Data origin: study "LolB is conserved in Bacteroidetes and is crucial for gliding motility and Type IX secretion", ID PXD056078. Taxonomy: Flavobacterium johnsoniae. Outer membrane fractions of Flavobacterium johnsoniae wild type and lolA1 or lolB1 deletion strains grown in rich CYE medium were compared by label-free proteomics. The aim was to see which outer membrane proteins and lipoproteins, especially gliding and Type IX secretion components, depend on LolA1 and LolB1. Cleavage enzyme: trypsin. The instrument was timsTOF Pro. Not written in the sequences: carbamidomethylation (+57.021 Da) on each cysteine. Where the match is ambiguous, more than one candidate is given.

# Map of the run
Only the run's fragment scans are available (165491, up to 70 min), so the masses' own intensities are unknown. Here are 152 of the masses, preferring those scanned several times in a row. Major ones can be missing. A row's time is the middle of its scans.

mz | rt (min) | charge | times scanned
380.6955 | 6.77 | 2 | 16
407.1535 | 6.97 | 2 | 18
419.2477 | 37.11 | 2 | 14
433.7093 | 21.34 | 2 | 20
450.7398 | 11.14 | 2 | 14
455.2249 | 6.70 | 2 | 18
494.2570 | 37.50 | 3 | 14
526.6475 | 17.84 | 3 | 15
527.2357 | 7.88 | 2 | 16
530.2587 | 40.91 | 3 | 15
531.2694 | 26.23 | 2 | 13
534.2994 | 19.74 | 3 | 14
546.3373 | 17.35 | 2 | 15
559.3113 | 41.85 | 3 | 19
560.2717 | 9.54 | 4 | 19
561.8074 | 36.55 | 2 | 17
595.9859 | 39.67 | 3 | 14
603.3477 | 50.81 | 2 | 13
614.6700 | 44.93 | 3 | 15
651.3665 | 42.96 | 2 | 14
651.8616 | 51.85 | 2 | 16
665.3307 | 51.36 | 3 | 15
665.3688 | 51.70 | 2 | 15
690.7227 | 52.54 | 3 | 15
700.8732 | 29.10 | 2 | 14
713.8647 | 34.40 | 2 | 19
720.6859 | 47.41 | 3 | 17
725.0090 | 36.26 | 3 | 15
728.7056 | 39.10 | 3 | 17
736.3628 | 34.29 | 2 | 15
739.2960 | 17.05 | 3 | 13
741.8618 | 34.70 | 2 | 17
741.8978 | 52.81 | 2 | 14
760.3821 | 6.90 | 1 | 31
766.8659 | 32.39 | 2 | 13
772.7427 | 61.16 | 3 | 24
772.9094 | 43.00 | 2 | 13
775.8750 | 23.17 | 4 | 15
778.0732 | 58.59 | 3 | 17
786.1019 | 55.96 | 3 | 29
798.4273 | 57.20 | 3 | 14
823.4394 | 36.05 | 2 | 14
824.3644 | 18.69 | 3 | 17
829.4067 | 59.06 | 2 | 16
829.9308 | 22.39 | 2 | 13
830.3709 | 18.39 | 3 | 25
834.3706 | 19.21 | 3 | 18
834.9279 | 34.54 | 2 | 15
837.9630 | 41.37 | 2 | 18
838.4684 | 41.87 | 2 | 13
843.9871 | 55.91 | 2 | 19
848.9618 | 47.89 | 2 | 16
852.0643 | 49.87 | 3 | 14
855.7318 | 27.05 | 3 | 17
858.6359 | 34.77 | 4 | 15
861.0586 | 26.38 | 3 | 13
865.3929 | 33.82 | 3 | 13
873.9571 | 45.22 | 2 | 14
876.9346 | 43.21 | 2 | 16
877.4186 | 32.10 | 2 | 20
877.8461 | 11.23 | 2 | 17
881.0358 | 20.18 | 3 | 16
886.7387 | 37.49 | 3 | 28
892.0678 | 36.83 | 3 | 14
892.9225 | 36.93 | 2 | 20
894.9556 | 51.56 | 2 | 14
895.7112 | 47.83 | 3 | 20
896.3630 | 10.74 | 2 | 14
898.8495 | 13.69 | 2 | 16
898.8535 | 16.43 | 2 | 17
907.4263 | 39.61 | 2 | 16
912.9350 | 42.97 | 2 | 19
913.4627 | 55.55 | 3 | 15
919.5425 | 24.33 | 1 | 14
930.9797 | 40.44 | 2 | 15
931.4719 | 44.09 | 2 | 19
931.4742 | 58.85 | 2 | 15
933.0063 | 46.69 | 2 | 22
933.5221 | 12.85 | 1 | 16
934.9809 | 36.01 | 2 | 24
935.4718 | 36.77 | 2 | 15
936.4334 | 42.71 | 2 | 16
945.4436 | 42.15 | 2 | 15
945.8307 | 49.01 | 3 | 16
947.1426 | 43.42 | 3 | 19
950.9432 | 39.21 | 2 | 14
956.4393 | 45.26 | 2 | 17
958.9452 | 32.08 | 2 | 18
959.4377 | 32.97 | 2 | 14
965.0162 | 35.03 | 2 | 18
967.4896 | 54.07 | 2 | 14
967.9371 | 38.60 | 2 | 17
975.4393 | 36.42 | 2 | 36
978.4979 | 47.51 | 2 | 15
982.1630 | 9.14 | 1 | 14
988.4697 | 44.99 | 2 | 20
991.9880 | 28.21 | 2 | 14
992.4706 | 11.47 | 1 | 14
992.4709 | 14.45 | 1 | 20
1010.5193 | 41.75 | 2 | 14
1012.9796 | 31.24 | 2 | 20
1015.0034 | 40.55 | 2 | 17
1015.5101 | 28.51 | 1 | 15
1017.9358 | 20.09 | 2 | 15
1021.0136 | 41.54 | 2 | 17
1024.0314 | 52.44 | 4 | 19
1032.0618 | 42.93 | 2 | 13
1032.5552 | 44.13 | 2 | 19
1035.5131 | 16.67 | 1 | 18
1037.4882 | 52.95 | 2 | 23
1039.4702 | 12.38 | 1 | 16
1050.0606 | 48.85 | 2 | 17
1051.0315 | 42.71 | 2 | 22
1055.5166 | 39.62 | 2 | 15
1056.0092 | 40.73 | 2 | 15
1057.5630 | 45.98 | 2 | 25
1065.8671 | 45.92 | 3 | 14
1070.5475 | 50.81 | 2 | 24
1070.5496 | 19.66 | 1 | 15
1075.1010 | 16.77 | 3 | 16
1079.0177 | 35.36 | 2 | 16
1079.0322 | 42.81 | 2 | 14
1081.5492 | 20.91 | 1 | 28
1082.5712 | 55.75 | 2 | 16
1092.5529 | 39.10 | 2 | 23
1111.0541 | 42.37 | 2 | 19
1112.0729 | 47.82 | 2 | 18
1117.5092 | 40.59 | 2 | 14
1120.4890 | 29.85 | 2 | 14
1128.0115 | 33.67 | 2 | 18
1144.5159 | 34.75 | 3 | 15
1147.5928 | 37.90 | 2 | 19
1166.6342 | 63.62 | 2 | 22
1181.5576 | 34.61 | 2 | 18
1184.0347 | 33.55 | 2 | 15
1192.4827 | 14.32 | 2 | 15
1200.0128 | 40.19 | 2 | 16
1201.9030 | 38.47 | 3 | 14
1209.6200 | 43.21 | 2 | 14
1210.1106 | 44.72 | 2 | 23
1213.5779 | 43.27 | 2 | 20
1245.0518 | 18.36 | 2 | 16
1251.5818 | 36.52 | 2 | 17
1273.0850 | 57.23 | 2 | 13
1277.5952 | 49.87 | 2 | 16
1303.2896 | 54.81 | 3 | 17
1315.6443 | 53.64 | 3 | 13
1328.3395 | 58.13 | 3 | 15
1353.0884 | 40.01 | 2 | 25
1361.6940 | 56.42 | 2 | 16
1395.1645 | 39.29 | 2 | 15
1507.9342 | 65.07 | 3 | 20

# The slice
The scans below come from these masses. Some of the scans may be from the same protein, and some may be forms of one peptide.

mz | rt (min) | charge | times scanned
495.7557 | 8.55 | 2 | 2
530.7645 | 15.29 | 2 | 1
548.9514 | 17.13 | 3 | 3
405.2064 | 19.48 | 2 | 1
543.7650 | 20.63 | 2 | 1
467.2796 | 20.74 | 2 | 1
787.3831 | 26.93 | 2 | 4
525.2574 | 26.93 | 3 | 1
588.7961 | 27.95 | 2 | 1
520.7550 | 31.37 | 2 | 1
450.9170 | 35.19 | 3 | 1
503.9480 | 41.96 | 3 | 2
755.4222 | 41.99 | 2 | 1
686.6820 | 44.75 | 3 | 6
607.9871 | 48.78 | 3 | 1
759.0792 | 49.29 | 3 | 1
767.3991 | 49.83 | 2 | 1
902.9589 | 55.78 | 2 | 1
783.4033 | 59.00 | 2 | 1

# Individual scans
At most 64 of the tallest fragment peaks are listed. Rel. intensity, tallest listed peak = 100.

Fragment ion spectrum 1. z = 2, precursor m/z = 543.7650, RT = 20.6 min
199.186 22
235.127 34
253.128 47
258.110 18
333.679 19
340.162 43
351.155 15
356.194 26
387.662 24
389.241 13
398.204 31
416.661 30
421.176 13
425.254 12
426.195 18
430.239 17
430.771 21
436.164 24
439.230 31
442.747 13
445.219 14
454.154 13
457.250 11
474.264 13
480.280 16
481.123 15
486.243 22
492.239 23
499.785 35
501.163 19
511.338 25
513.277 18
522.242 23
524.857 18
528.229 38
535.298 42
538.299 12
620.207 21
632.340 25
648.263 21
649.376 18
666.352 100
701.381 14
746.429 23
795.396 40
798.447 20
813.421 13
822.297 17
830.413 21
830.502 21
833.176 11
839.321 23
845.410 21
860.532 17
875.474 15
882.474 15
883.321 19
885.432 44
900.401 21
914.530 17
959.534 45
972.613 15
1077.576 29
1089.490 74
Putative peptide: AGYEQVVSPH
Confidence: 0.99
Identified fragments:
| m/z | ion |
|---|---|
| 253.13 | y2 |
| 333.68 | y6++ |
| 340.16 | y3 |
| 398.20 | y7++ |
| 421.18 | b4 |
| 439.23 | y4 |
| 538.30 | y5 |
| 666.35 | y6 |
| 795.40 | y7 |

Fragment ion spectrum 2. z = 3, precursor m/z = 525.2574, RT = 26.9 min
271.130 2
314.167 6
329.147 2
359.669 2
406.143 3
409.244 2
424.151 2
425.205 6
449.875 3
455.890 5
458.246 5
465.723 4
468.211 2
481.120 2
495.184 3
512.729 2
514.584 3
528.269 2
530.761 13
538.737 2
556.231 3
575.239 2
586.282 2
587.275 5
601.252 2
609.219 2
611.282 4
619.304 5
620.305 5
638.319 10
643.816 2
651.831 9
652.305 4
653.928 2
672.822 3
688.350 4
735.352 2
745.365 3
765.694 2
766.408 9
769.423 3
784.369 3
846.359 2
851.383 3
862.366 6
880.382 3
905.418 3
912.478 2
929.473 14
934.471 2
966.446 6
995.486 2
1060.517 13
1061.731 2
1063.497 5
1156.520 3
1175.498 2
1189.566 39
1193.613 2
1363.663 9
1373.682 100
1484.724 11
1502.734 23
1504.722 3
Putative peptide: AEALEMYKDNVYK
Confidence: 0.99
Identified fragments:
| m/z | ion |
|---|---|
| 329.15 | internal DNV |
| 409.24 | y3 |
| 530.76 | y8++ |
| 586.28 | y9-H2O++ |
| 620.31 | y5-H2O |
| 638.32 | y5 |
| 651.83 | y10++ |
| 766.41 | y6 |
| 929.47 | y7 |
| 1060.52 | y8 |
| 1189.57 | y9 |
| 1373.68 | y11 |
| 1484.72 | y12-H2O |
| 1502.73 | y12 |

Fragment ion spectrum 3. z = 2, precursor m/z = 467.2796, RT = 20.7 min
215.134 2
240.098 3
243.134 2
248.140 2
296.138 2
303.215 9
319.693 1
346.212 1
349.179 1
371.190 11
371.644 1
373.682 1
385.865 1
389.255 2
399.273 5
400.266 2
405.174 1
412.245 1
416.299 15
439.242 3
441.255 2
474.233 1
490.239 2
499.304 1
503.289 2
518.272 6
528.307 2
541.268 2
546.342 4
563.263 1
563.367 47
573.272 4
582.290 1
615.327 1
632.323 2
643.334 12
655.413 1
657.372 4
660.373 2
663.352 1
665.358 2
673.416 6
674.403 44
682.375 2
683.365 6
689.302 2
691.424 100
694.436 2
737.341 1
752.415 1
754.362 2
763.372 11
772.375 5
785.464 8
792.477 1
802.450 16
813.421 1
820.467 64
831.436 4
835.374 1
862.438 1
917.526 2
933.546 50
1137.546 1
Putative peptide: LEQFLKR
Confidence: 0.99
Identified fragments:
| m/z | ion |
|---|---|
| 243.13 | b2 |
| 303.22 | y2 |
| 346.21 | y5++ |
| 371.19 | b3 |
| 389.26 | internal FLK |
| 399.27 | y3-NH3 |
| 405.17 | internal EQF |
| 416.30 | y3 |
| 546.34 | y4-NH3 |
| 563.37 | y4 |
| 674.40 | y5-NH3 |
| 691.42 | y5 |
| 802.45 | y6-H2O |
| 820.47 | y6 |
| 933.55 | prec |

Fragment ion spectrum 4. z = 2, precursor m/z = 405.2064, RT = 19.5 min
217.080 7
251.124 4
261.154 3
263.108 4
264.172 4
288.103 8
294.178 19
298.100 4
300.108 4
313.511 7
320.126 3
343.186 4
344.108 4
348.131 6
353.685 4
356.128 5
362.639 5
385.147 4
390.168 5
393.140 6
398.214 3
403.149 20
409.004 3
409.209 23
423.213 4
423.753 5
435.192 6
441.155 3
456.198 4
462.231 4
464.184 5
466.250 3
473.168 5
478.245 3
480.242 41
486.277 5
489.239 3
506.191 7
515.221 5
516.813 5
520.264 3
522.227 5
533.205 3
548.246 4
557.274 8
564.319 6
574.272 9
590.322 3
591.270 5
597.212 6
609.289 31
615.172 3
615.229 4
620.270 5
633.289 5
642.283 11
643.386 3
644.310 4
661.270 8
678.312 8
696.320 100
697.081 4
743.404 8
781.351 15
Putative peptide: ISEADFK
Confidence: 0.98
Identified fragments:
| m/z | ion |
|---|---|
| 217.08 | internal SE |
| 294.18 | y2 |
| 403.15 | internal SEAD |
| 409.21 | y3 |
| 462.23 | y4-H2O |
| 480.24 | y4 |
| 591.27 | y5-H2O |
| 609.29 | y5 |
| 678.31 | y6-H2O |
| 696.32 | y6 |

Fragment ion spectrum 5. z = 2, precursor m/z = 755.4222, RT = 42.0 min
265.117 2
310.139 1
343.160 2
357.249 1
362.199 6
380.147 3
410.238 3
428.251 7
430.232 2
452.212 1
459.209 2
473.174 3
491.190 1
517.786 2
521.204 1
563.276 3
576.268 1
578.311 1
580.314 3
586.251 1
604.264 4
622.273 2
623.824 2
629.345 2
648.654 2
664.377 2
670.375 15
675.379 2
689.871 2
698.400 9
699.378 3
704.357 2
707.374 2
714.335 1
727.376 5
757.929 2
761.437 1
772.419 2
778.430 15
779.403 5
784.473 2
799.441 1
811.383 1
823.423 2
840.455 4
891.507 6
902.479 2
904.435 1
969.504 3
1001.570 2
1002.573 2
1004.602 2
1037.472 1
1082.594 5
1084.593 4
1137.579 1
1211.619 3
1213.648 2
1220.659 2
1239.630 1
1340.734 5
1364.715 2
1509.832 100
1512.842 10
Putative peptide: LGKELELFAFSQK
Confidence: 0.99
Identified fragments:
| m/z | ion |
|---|---|
| 362.20 | y3 |
| 410.24 | b4-H2O |
| 428.25 | b4 |
| 563.28 | y5-NH3 |
| 580.31 | y5 |
| 670.38 | b6 |
| 689.87 | y12-H2O++ |
| 727.38 | y6 |
| 823.42 | y7-NH3 |
| 840.46 | y7 |
| 969.50 | y8 |
| 1001.57 | b9 |
| 1002.57 | b9 M+1 |
| 1082.59 | y9 |
| 1211.62 | y10 |
| 1509.83 | prec |

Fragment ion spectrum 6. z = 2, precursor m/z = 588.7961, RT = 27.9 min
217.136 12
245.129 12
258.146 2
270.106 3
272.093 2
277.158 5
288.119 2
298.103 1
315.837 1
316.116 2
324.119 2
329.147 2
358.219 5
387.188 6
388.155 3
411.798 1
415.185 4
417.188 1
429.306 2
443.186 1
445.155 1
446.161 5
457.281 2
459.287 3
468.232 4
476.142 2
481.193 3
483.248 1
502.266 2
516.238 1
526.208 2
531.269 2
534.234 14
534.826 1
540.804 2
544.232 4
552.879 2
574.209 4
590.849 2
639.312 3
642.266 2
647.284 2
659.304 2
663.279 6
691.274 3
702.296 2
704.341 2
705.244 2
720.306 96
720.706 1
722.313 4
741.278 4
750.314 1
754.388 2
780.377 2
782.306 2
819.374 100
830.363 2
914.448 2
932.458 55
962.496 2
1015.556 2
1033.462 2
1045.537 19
Putative peptide: MLIVGEEEEK
Confidence: 0.99
Identified fragments:
| m/z | ion |
|---|---|
| 217.14 | a2 |
| 245.13 | b2 |
| 258.15 | y2-H2O |
| 358.22 | b3 |
| 387.19 | y3-H2O |
| 445.16 | internal GEEE |
| 457.28 | b4 |
| 516.24 | y4-H2O |
| 534.23 | y4 |
| 663.28 | y5 |
| 702.30 | y6-H2O |
| 720.31 | y6 |
| 754.39 | b7-H2O |
| 819.37 | y7 |
| 914.45 | y8-H2O |
| 932.46 | y8 |
| 1045.54 | y9 |

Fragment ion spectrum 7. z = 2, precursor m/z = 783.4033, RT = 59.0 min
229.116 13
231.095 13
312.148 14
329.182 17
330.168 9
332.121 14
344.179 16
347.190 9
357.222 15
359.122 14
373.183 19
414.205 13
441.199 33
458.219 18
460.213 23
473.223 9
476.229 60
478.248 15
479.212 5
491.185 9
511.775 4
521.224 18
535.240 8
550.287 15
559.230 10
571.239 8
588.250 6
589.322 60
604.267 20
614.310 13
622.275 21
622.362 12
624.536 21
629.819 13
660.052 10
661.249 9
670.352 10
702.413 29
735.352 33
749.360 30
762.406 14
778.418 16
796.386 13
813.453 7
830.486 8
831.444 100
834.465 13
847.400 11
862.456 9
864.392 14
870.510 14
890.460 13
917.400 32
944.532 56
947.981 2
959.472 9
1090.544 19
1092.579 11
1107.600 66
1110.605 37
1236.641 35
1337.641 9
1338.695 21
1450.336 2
Putative peptide: DLTEYLELLEEAK
Confidence: 0.99
Identified fragments:
| m/z | ion |
|---|---|
| 229.12 | b2 |
| 329.18 | y3-H2O |
| 330.17 | b3 |
| 347.19 | y3 |
| 441.20 | b4-H2O |
| 458.22 | y4-H2O |
| 476.23 | y4 |
| 535.24 | internal EYLE |
| 589.32 | y5 |
| 604.27 | b5-H2O |
| 622.28 | b5 |
| 702.41 | y6 |
| 735.35 | b6 |
| 831.44 | y7 |
| 864.39 | b7 |
| 944.53 | y8 |
| 959.47 | b8-H2O |
| 1107.60 | y9 |
| 1236.64 | y10 |

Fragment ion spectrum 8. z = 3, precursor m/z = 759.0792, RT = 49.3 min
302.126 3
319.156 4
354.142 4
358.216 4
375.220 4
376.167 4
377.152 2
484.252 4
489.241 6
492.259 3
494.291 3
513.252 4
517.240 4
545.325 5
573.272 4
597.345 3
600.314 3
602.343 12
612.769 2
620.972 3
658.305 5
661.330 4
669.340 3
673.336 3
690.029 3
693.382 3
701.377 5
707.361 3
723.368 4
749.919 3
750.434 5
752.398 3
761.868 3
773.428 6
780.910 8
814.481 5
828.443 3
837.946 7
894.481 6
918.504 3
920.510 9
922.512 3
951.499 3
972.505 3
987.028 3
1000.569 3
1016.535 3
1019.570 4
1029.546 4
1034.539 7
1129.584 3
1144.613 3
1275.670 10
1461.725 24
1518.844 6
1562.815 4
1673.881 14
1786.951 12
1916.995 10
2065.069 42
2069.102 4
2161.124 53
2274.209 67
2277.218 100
Putative peptide: IPFMLIVGEEEEKNGTISIR
Confidence: 0.90
Identified fragments:
| m/z | ion |
|---|---|
| 358.22 | b3 |
| 602.34 | b5 |
| 780.91 | y14++ |
| 814.48 | b7 |
| 828.44 | y15-H2O++ |
| 1000.57 | b9 |
| 1129.58 | b10 |
| 1275.67 | y11 |
| 1461.73 | y13 |
| 1673.88 | y15 |
| 1786.95 | y16 |
| 2065.07 | y18 |

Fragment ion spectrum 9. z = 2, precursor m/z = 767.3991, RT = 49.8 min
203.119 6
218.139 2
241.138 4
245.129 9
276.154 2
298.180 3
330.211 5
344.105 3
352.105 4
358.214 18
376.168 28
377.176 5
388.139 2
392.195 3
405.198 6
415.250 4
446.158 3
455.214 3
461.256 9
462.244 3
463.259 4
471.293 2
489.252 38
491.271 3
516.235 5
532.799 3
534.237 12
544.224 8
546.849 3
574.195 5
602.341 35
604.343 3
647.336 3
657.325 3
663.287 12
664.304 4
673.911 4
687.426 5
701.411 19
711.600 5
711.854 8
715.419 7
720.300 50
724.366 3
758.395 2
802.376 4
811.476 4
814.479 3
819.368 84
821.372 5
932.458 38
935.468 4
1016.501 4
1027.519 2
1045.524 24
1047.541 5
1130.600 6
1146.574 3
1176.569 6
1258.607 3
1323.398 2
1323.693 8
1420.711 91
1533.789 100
Compared with scan 6, this peptide measures about 357.21 Da heavier. Shared peaks include that scan's y4, y5, y6, y7, y8 and y9. Moved by the same mass: that scan's b2 to 602.34 (b5 here), b3 to 715.42 (b6 here), b4 to 814.48 (b7 here).
Putative peptide: IPFMLIVGEEEEK
Confidence: 0.99
Identified fragments:
| m/z | ion |
|---|---|
| 245.13 | internal PF |
| 276.15 | y2 |
| 358.21 | b3 |
| 376.17 | internal PFM |
| 405.20 | y3 |
| 461.26 | a4 |
| 489.25 | b4 |
| 516.24 | y4-H2O |
| 534.24 | y4 |
| 602.34 | b5 |
| 663.29 | y5 |
| 687.43 | a6 |
| 715.42 | b6 |
| 720.30 | y6 |
| 758.40 | prec-H2O++ |
| 814.48 | b7 |
| 819.37 | y7 |
| 932.46 | y8 |
| 1027.52 | y9-H2O |
| 1045.52 | y9 |
| 1176.57 | y10 |
| 1420.71 | y12 |
| 1533.79 | prec |

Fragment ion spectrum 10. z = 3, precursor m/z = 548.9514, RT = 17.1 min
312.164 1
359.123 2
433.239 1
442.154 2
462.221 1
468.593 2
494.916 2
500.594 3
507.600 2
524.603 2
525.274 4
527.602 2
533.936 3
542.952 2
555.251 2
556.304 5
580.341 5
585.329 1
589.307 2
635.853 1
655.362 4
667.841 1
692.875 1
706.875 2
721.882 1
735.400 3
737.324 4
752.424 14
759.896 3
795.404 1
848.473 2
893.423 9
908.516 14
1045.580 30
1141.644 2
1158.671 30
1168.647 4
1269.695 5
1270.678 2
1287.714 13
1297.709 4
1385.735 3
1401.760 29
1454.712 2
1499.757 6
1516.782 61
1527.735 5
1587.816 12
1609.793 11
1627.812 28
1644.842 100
Putative peptide: GADNELHRPVMIHR
Confidence: 0.99
Identified fragments:
| m/z | ion |
|---|---|
| 359.12 | internal DNE |
| 542.95 | prec-H2O+++ |
| 556.30 | y4 |
| 635.85 | y10-NH3++ |
| 692.88 | y11-NH3++ |
| 735.40 | y6-NH3 |
| 737.32 | b7 |
| 752.42 | y6 |
| 893.42 | b8 |
| 908.52 | y7 |
| 1045.58 | y8 |
| 1141.64 | y9-NH3 |
| 1158.67 | y9 |
| 1269.70 | y10-H2O |
| 1270.68 | y10-NH3 |
| 1287.71 | y10 |
| 1401.76 | y11 |
| 1499.76 | y12-NH3 |
| 1516.78 | y12 |
| 1587.82 | y13 |
| 1644.84 | prec |

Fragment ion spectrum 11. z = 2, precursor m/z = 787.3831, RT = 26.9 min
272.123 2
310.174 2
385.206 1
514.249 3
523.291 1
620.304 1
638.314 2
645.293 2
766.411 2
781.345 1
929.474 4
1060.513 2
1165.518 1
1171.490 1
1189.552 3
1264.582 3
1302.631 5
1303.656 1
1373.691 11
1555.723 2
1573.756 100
Same neutral mass as scan 2, in a different charge state and at about the same time. Shared peaks include that scan's y5, y6, y7, y8, y9 and y11.
Putative peptide: AEALEMYKDNVYK
Confidence: 0.99
Identified fragments:
| m/z | ion |
|---|---|
| 272.12 | b3 |
| 310.17 | y2 |
| 385.21 | b4 |
| 514.25 | b5 |
| 523.29 | y4 |
| 620.30 | y5-H2O |
| 638.31 | y5 |
| 645.29 | b6 |
| 766.41 | y6 |
| 929.47 | y7 |
| 1060.51 | y8 |
| 1165.52 | b10 |
| 1189.55 | y9 |
| 1264.58 | b11 |
| 1302.63 | y10 |
| 1373.69 | y11 |
| 1573.76 | prec |

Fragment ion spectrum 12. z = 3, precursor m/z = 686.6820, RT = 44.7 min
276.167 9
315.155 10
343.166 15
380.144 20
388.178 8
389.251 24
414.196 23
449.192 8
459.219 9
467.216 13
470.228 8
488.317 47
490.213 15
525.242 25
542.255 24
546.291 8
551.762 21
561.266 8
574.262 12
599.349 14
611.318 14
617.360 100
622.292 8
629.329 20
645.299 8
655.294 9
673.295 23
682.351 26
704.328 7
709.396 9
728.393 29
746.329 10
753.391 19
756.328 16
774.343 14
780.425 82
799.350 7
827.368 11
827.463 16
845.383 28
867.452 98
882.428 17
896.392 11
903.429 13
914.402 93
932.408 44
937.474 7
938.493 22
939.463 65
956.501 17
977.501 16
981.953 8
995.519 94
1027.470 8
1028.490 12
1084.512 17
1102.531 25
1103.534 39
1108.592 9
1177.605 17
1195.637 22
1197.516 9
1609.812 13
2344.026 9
Putative peptide: DKGLNTVVEYGEAAFYGPK
Confidence: 0.99
Identified fragments:
| m/z | ion |
|---|---|
| 470.23 | y9++ |
| 551.76 | y10++ |
| 611.32 | y5 |
| 629.33 | b6 |
| 682.35 | y6 |
| 728.39 | b7 |
| 753.39 | y7 |
| 827.46 | b8 |
| 882.43 | y8 |
| 938.49 | b9-H2O |
| 939.46 | y9 |
| 956.50 | b9 |
| 1084.51 | y10-H2O |
| 1102.53 | y10 |

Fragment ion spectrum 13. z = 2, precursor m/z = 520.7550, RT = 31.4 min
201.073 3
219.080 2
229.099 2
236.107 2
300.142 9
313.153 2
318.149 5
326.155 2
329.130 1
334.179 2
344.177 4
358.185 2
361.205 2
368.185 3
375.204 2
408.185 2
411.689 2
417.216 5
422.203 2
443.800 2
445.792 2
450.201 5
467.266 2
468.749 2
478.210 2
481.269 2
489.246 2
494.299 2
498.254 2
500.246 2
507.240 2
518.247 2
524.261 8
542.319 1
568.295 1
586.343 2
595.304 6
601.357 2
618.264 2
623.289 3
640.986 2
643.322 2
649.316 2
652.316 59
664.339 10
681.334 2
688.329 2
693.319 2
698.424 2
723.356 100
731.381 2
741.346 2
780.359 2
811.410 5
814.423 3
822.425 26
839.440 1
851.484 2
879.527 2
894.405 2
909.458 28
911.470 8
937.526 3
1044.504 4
Putative peptide: MSVAGAYWR
Confidence: 0.99
Identified fragments:
| m/z | ion |
|---|---|
| 201.07 | b2-H2O |
| 219.08 | b2 |
| 300.14 | b3-H2O |
| 318.15 | b3 |
| 344.18 | y2-NH3 |
| 478.21 | internal GAYW |
| 507.24 | y3-NH3 |
| 524.26 | y3 |
| 595.30 | y4 |
| 652.32 | y5 |
| 723.36 | y6 |
| 822.43 | y7 |
| 909.46 | y8 |

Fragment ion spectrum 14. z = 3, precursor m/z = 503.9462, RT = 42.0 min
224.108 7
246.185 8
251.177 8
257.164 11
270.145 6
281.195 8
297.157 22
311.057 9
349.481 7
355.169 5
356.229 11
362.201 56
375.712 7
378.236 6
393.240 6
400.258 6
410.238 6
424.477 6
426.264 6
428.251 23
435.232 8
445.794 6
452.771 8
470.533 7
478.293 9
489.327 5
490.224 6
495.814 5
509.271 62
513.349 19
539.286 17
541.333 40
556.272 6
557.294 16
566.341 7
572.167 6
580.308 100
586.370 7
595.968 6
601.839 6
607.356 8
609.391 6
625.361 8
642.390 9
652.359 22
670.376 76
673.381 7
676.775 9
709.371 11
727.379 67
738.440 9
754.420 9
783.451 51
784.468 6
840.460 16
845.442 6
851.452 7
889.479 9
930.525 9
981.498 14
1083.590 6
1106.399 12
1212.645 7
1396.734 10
Same neutral mass as scan 5, in a different charge state and at about the same time. Recurring here: that scan's b4, b6, y3, y5, y6 and y7.
Putative peptide: LGKELELFAFSQK
Confidence: 0.99
Identified fragments:
| m/z | ion |
|---|---|
| 281.20 | b3-H2O |
| 362.20 | y3 |
| 400.26 | a4 |
| 410.24 | b4-H2O |
| 428.25 | b4 |
| 509.27 | y4 |
| 541.33 | b5 |
| 580.31 | y5 |
| 652.36 | b6-H2O |
| 670.38 | b6 |
| 709.37 | y6-H2O |
| 727.38 | y6 |
| 783.45 | b7 |
| 840.46 | y7 |
| 930.53 | b8 |
| 1396.73 | y12 |

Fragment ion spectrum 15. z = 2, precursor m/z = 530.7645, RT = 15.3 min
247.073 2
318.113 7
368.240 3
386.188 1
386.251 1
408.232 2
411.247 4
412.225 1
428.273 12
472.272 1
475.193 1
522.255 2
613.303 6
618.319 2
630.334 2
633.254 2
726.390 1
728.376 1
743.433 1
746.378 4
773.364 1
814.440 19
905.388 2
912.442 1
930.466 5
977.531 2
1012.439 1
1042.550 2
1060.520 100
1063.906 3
Putative peptide: unassigned

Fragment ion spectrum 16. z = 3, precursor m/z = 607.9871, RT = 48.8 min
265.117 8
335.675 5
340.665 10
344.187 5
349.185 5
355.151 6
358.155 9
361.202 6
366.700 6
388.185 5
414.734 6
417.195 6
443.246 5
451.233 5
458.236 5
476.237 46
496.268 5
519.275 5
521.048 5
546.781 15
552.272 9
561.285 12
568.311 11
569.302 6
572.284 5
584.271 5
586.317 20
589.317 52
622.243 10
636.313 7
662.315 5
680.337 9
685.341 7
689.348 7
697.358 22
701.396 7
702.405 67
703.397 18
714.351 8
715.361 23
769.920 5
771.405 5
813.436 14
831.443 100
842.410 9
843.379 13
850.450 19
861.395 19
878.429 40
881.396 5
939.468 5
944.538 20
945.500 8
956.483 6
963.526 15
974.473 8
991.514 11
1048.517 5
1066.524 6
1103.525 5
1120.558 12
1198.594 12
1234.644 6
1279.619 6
Relative to scan 7, this peptide measures about 256.15 Da heavier. Shared peaks include that scan's y4, y5, y6, y7 and y8. Moved by the same mass: that scan's b3 to 586.32 (b5 here), b5 to 878.43 (b7 here), b6 to 991.51 (b8 here), b7 to 1120.56 (b9 here).
Putative peptide: QKDLTEYLELLEEAK
Confidence: 0.99
Identified fragments:
| m/z | ion |
|---|---|
| 344.19 | a3 |
| 349.19 | b6-H2O++ |
| 476.24 | y4 |
| 496.27 | b8++ |
| 552.27 | b9-NH3++ |
| 568.31 | b5-H2O |
| 569.30 | b5-NH3 |
| 572.28 | y5-NH3 |
| 586.32 | b5 |
| 589.32 | y5 |
| 697.36 | b6-H2O |
| 702.41 | y6 |
| 715.36 | b6 |
| 813.44 | y7-H2O |
| 831.44 | y7 |
| 861.40 | b7-NH3 |
| 878.43 | b7 |
| 944.54 | y8 |
| 974.47 | b8-NH3 |
| 991.51 | b8 |
| 1103.53 | b9-NH3 |
| 1120.56 | b9 |

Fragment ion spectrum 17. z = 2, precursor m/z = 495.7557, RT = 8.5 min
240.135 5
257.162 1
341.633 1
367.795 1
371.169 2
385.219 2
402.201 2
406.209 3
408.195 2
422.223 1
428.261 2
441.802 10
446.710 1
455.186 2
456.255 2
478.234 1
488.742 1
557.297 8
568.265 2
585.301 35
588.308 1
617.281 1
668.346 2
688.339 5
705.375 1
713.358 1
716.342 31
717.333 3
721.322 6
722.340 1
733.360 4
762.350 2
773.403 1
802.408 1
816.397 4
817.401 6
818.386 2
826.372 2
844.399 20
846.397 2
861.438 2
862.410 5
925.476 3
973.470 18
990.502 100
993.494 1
Putative peptide: IRDAEMQK
Confidence: 0.99
Identified fragments:
| m/z | ion |
|---|---|
| 257.16 | y2-H2O |
| 385.22 | b3 |
| 406.21 | y3 |
| 428.26 | a4 |
| 456.26 | b4 |
| 568.27 | b5-NH3 |
| 585.30 | b5 |
| 716.34 | b6 |
| 721.32 | y6 |
| 844.40 | b7 |
| 990.50 | prec |

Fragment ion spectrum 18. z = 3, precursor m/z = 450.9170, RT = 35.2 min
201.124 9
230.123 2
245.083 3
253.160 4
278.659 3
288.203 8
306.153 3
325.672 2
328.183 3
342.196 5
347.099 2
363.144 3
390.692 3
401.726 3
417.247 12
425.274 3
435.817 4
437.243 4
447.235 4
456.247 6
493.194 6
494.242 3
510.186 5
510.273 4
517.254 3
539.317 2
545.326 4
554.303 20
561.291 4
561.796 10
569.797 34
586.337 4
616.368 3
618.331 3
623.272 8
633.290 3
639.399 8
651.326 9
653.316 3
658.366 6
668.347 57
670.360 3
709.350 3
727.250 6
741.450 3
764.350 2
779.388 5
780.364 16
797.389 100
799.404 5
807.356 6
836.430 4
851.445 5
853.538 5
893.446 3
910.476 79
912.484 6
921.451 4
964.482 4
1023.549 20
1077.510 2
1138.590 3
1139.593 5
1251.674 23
Putative peptide: VLDLLENHEIR
Confidence: 0.99
Identified fragments:
| m/z | ion |
|---|---|
| 288.20 | y2 |
| 325.67 | y5-H2O++ |
| 328.18 | b3 |
| 390.69 | y6-NH3++ |
| 417.25 | y3 |
| 447.24 | y7-NH3++ |
| 554.30 | y4 |
| 561.29 | y9-NH3++ |
| 569.80 | y9++ |
| 651.33 | y5-NH3 |
| 668.35 | y5 |
| 779.39 | y6-H2O |
| 780.36 | y6-NH3 |
| 797.39 | y6 |
| 893.45 | y7-NH3 |
| 910.48 | y7 |
| 1023.55 | y8 |
| 1138.59 | y9 |
| 1251.67 | y10 |

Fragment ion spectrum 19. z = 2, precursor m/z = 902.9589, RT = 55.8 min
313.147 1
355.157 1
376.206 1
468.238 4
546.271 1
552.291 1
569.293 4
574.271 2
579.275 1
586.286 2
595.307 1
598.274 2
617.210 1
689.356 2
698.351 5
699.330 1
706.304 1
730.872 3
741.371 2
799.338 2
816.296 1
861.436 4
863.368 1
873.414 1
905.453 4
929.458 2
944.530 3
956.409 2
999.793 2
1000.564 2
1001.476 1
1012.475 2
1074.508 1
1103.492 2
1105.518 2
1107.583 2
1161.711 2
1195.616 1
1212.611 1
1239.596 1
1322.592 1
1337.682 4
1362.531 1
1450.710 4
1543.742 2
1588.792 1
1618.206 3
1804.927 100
Against scan 7, the neutral mass is about 239.11 Da heavier. Shared peaks include scan 7's y8 and y9. Moved by the same mass: scan 7's b2 to 468.24 (b4 here), b3 to 569.29 (b5 here).
Putative peptide: [-17.0265]-QKDLTEYLELLEEAK
Confidence: 0.90
Identified fragments:
| m/z | ion |
|---|---|
| 355.16 | b3 |
| 468.24 | b4 |
| 569.29 | b5 |
| 944.53 | y8 |
| 1107.58 | y9 |
| 1337.68 | y11 |

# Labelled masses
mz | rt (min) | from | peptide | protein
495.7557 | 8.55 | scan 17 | IRDAEMQK | thrS
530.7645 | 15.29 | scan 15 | no label | -
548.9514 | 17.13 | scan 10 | GADNELHRPVMIHR | thrS
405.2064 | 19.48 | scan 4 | ISEADFK | thrS
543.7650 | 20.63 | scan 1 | AGYEQVVSPH | thrS
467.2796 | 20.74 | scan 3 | LEQFLKR | thrS
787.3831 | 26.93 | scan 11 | AEALEMYKDNVYK | thrS
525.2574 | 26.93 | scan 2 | AEALEMYKDNVYK | thrS
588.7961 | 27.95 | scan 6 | MLIVGEEEEK | thrS
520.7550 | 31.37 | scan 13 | MSVAGAYWR | thrS
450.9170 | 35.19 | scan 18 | VLDLLENHEIR | thrS
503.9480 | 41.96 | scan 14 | LGKELELFAFSQK | thrS
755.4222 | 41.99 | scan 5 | LGKELELFAFSQK | thrS
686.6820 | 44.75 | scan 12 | DKGLNTVVEYGEAAFYGPK | thrS
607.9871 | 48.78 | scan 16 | QKDLTEYLELLEEAK | thrS
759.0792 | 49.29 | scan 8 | IPFMLIVGEEEEKNGTISIR | thrS
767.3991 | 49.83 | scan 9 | IPFMLIVGEEEEK | thrS
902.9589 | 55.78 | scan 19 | [-17.0265]-QKDLTEYLELLEEAK | thrS
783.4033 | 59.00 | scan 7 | DLTEYLELLEEAK | thrS

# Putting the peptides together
- Scans 1, 2, 3, 4, 5, 6, 7, 8, 9, 10, 11, 12, 13, 14, 16, 17, 18 and 19: 15 peptides of Threonine--tRNA ligase (thrS, A5FP01). These scans cover residues 113-119, 143-155, 196-204, 223-237, 244-256, 275-281, 286-295, 452-470, 504-517, 563-573 and 587-614 of its 648 residues.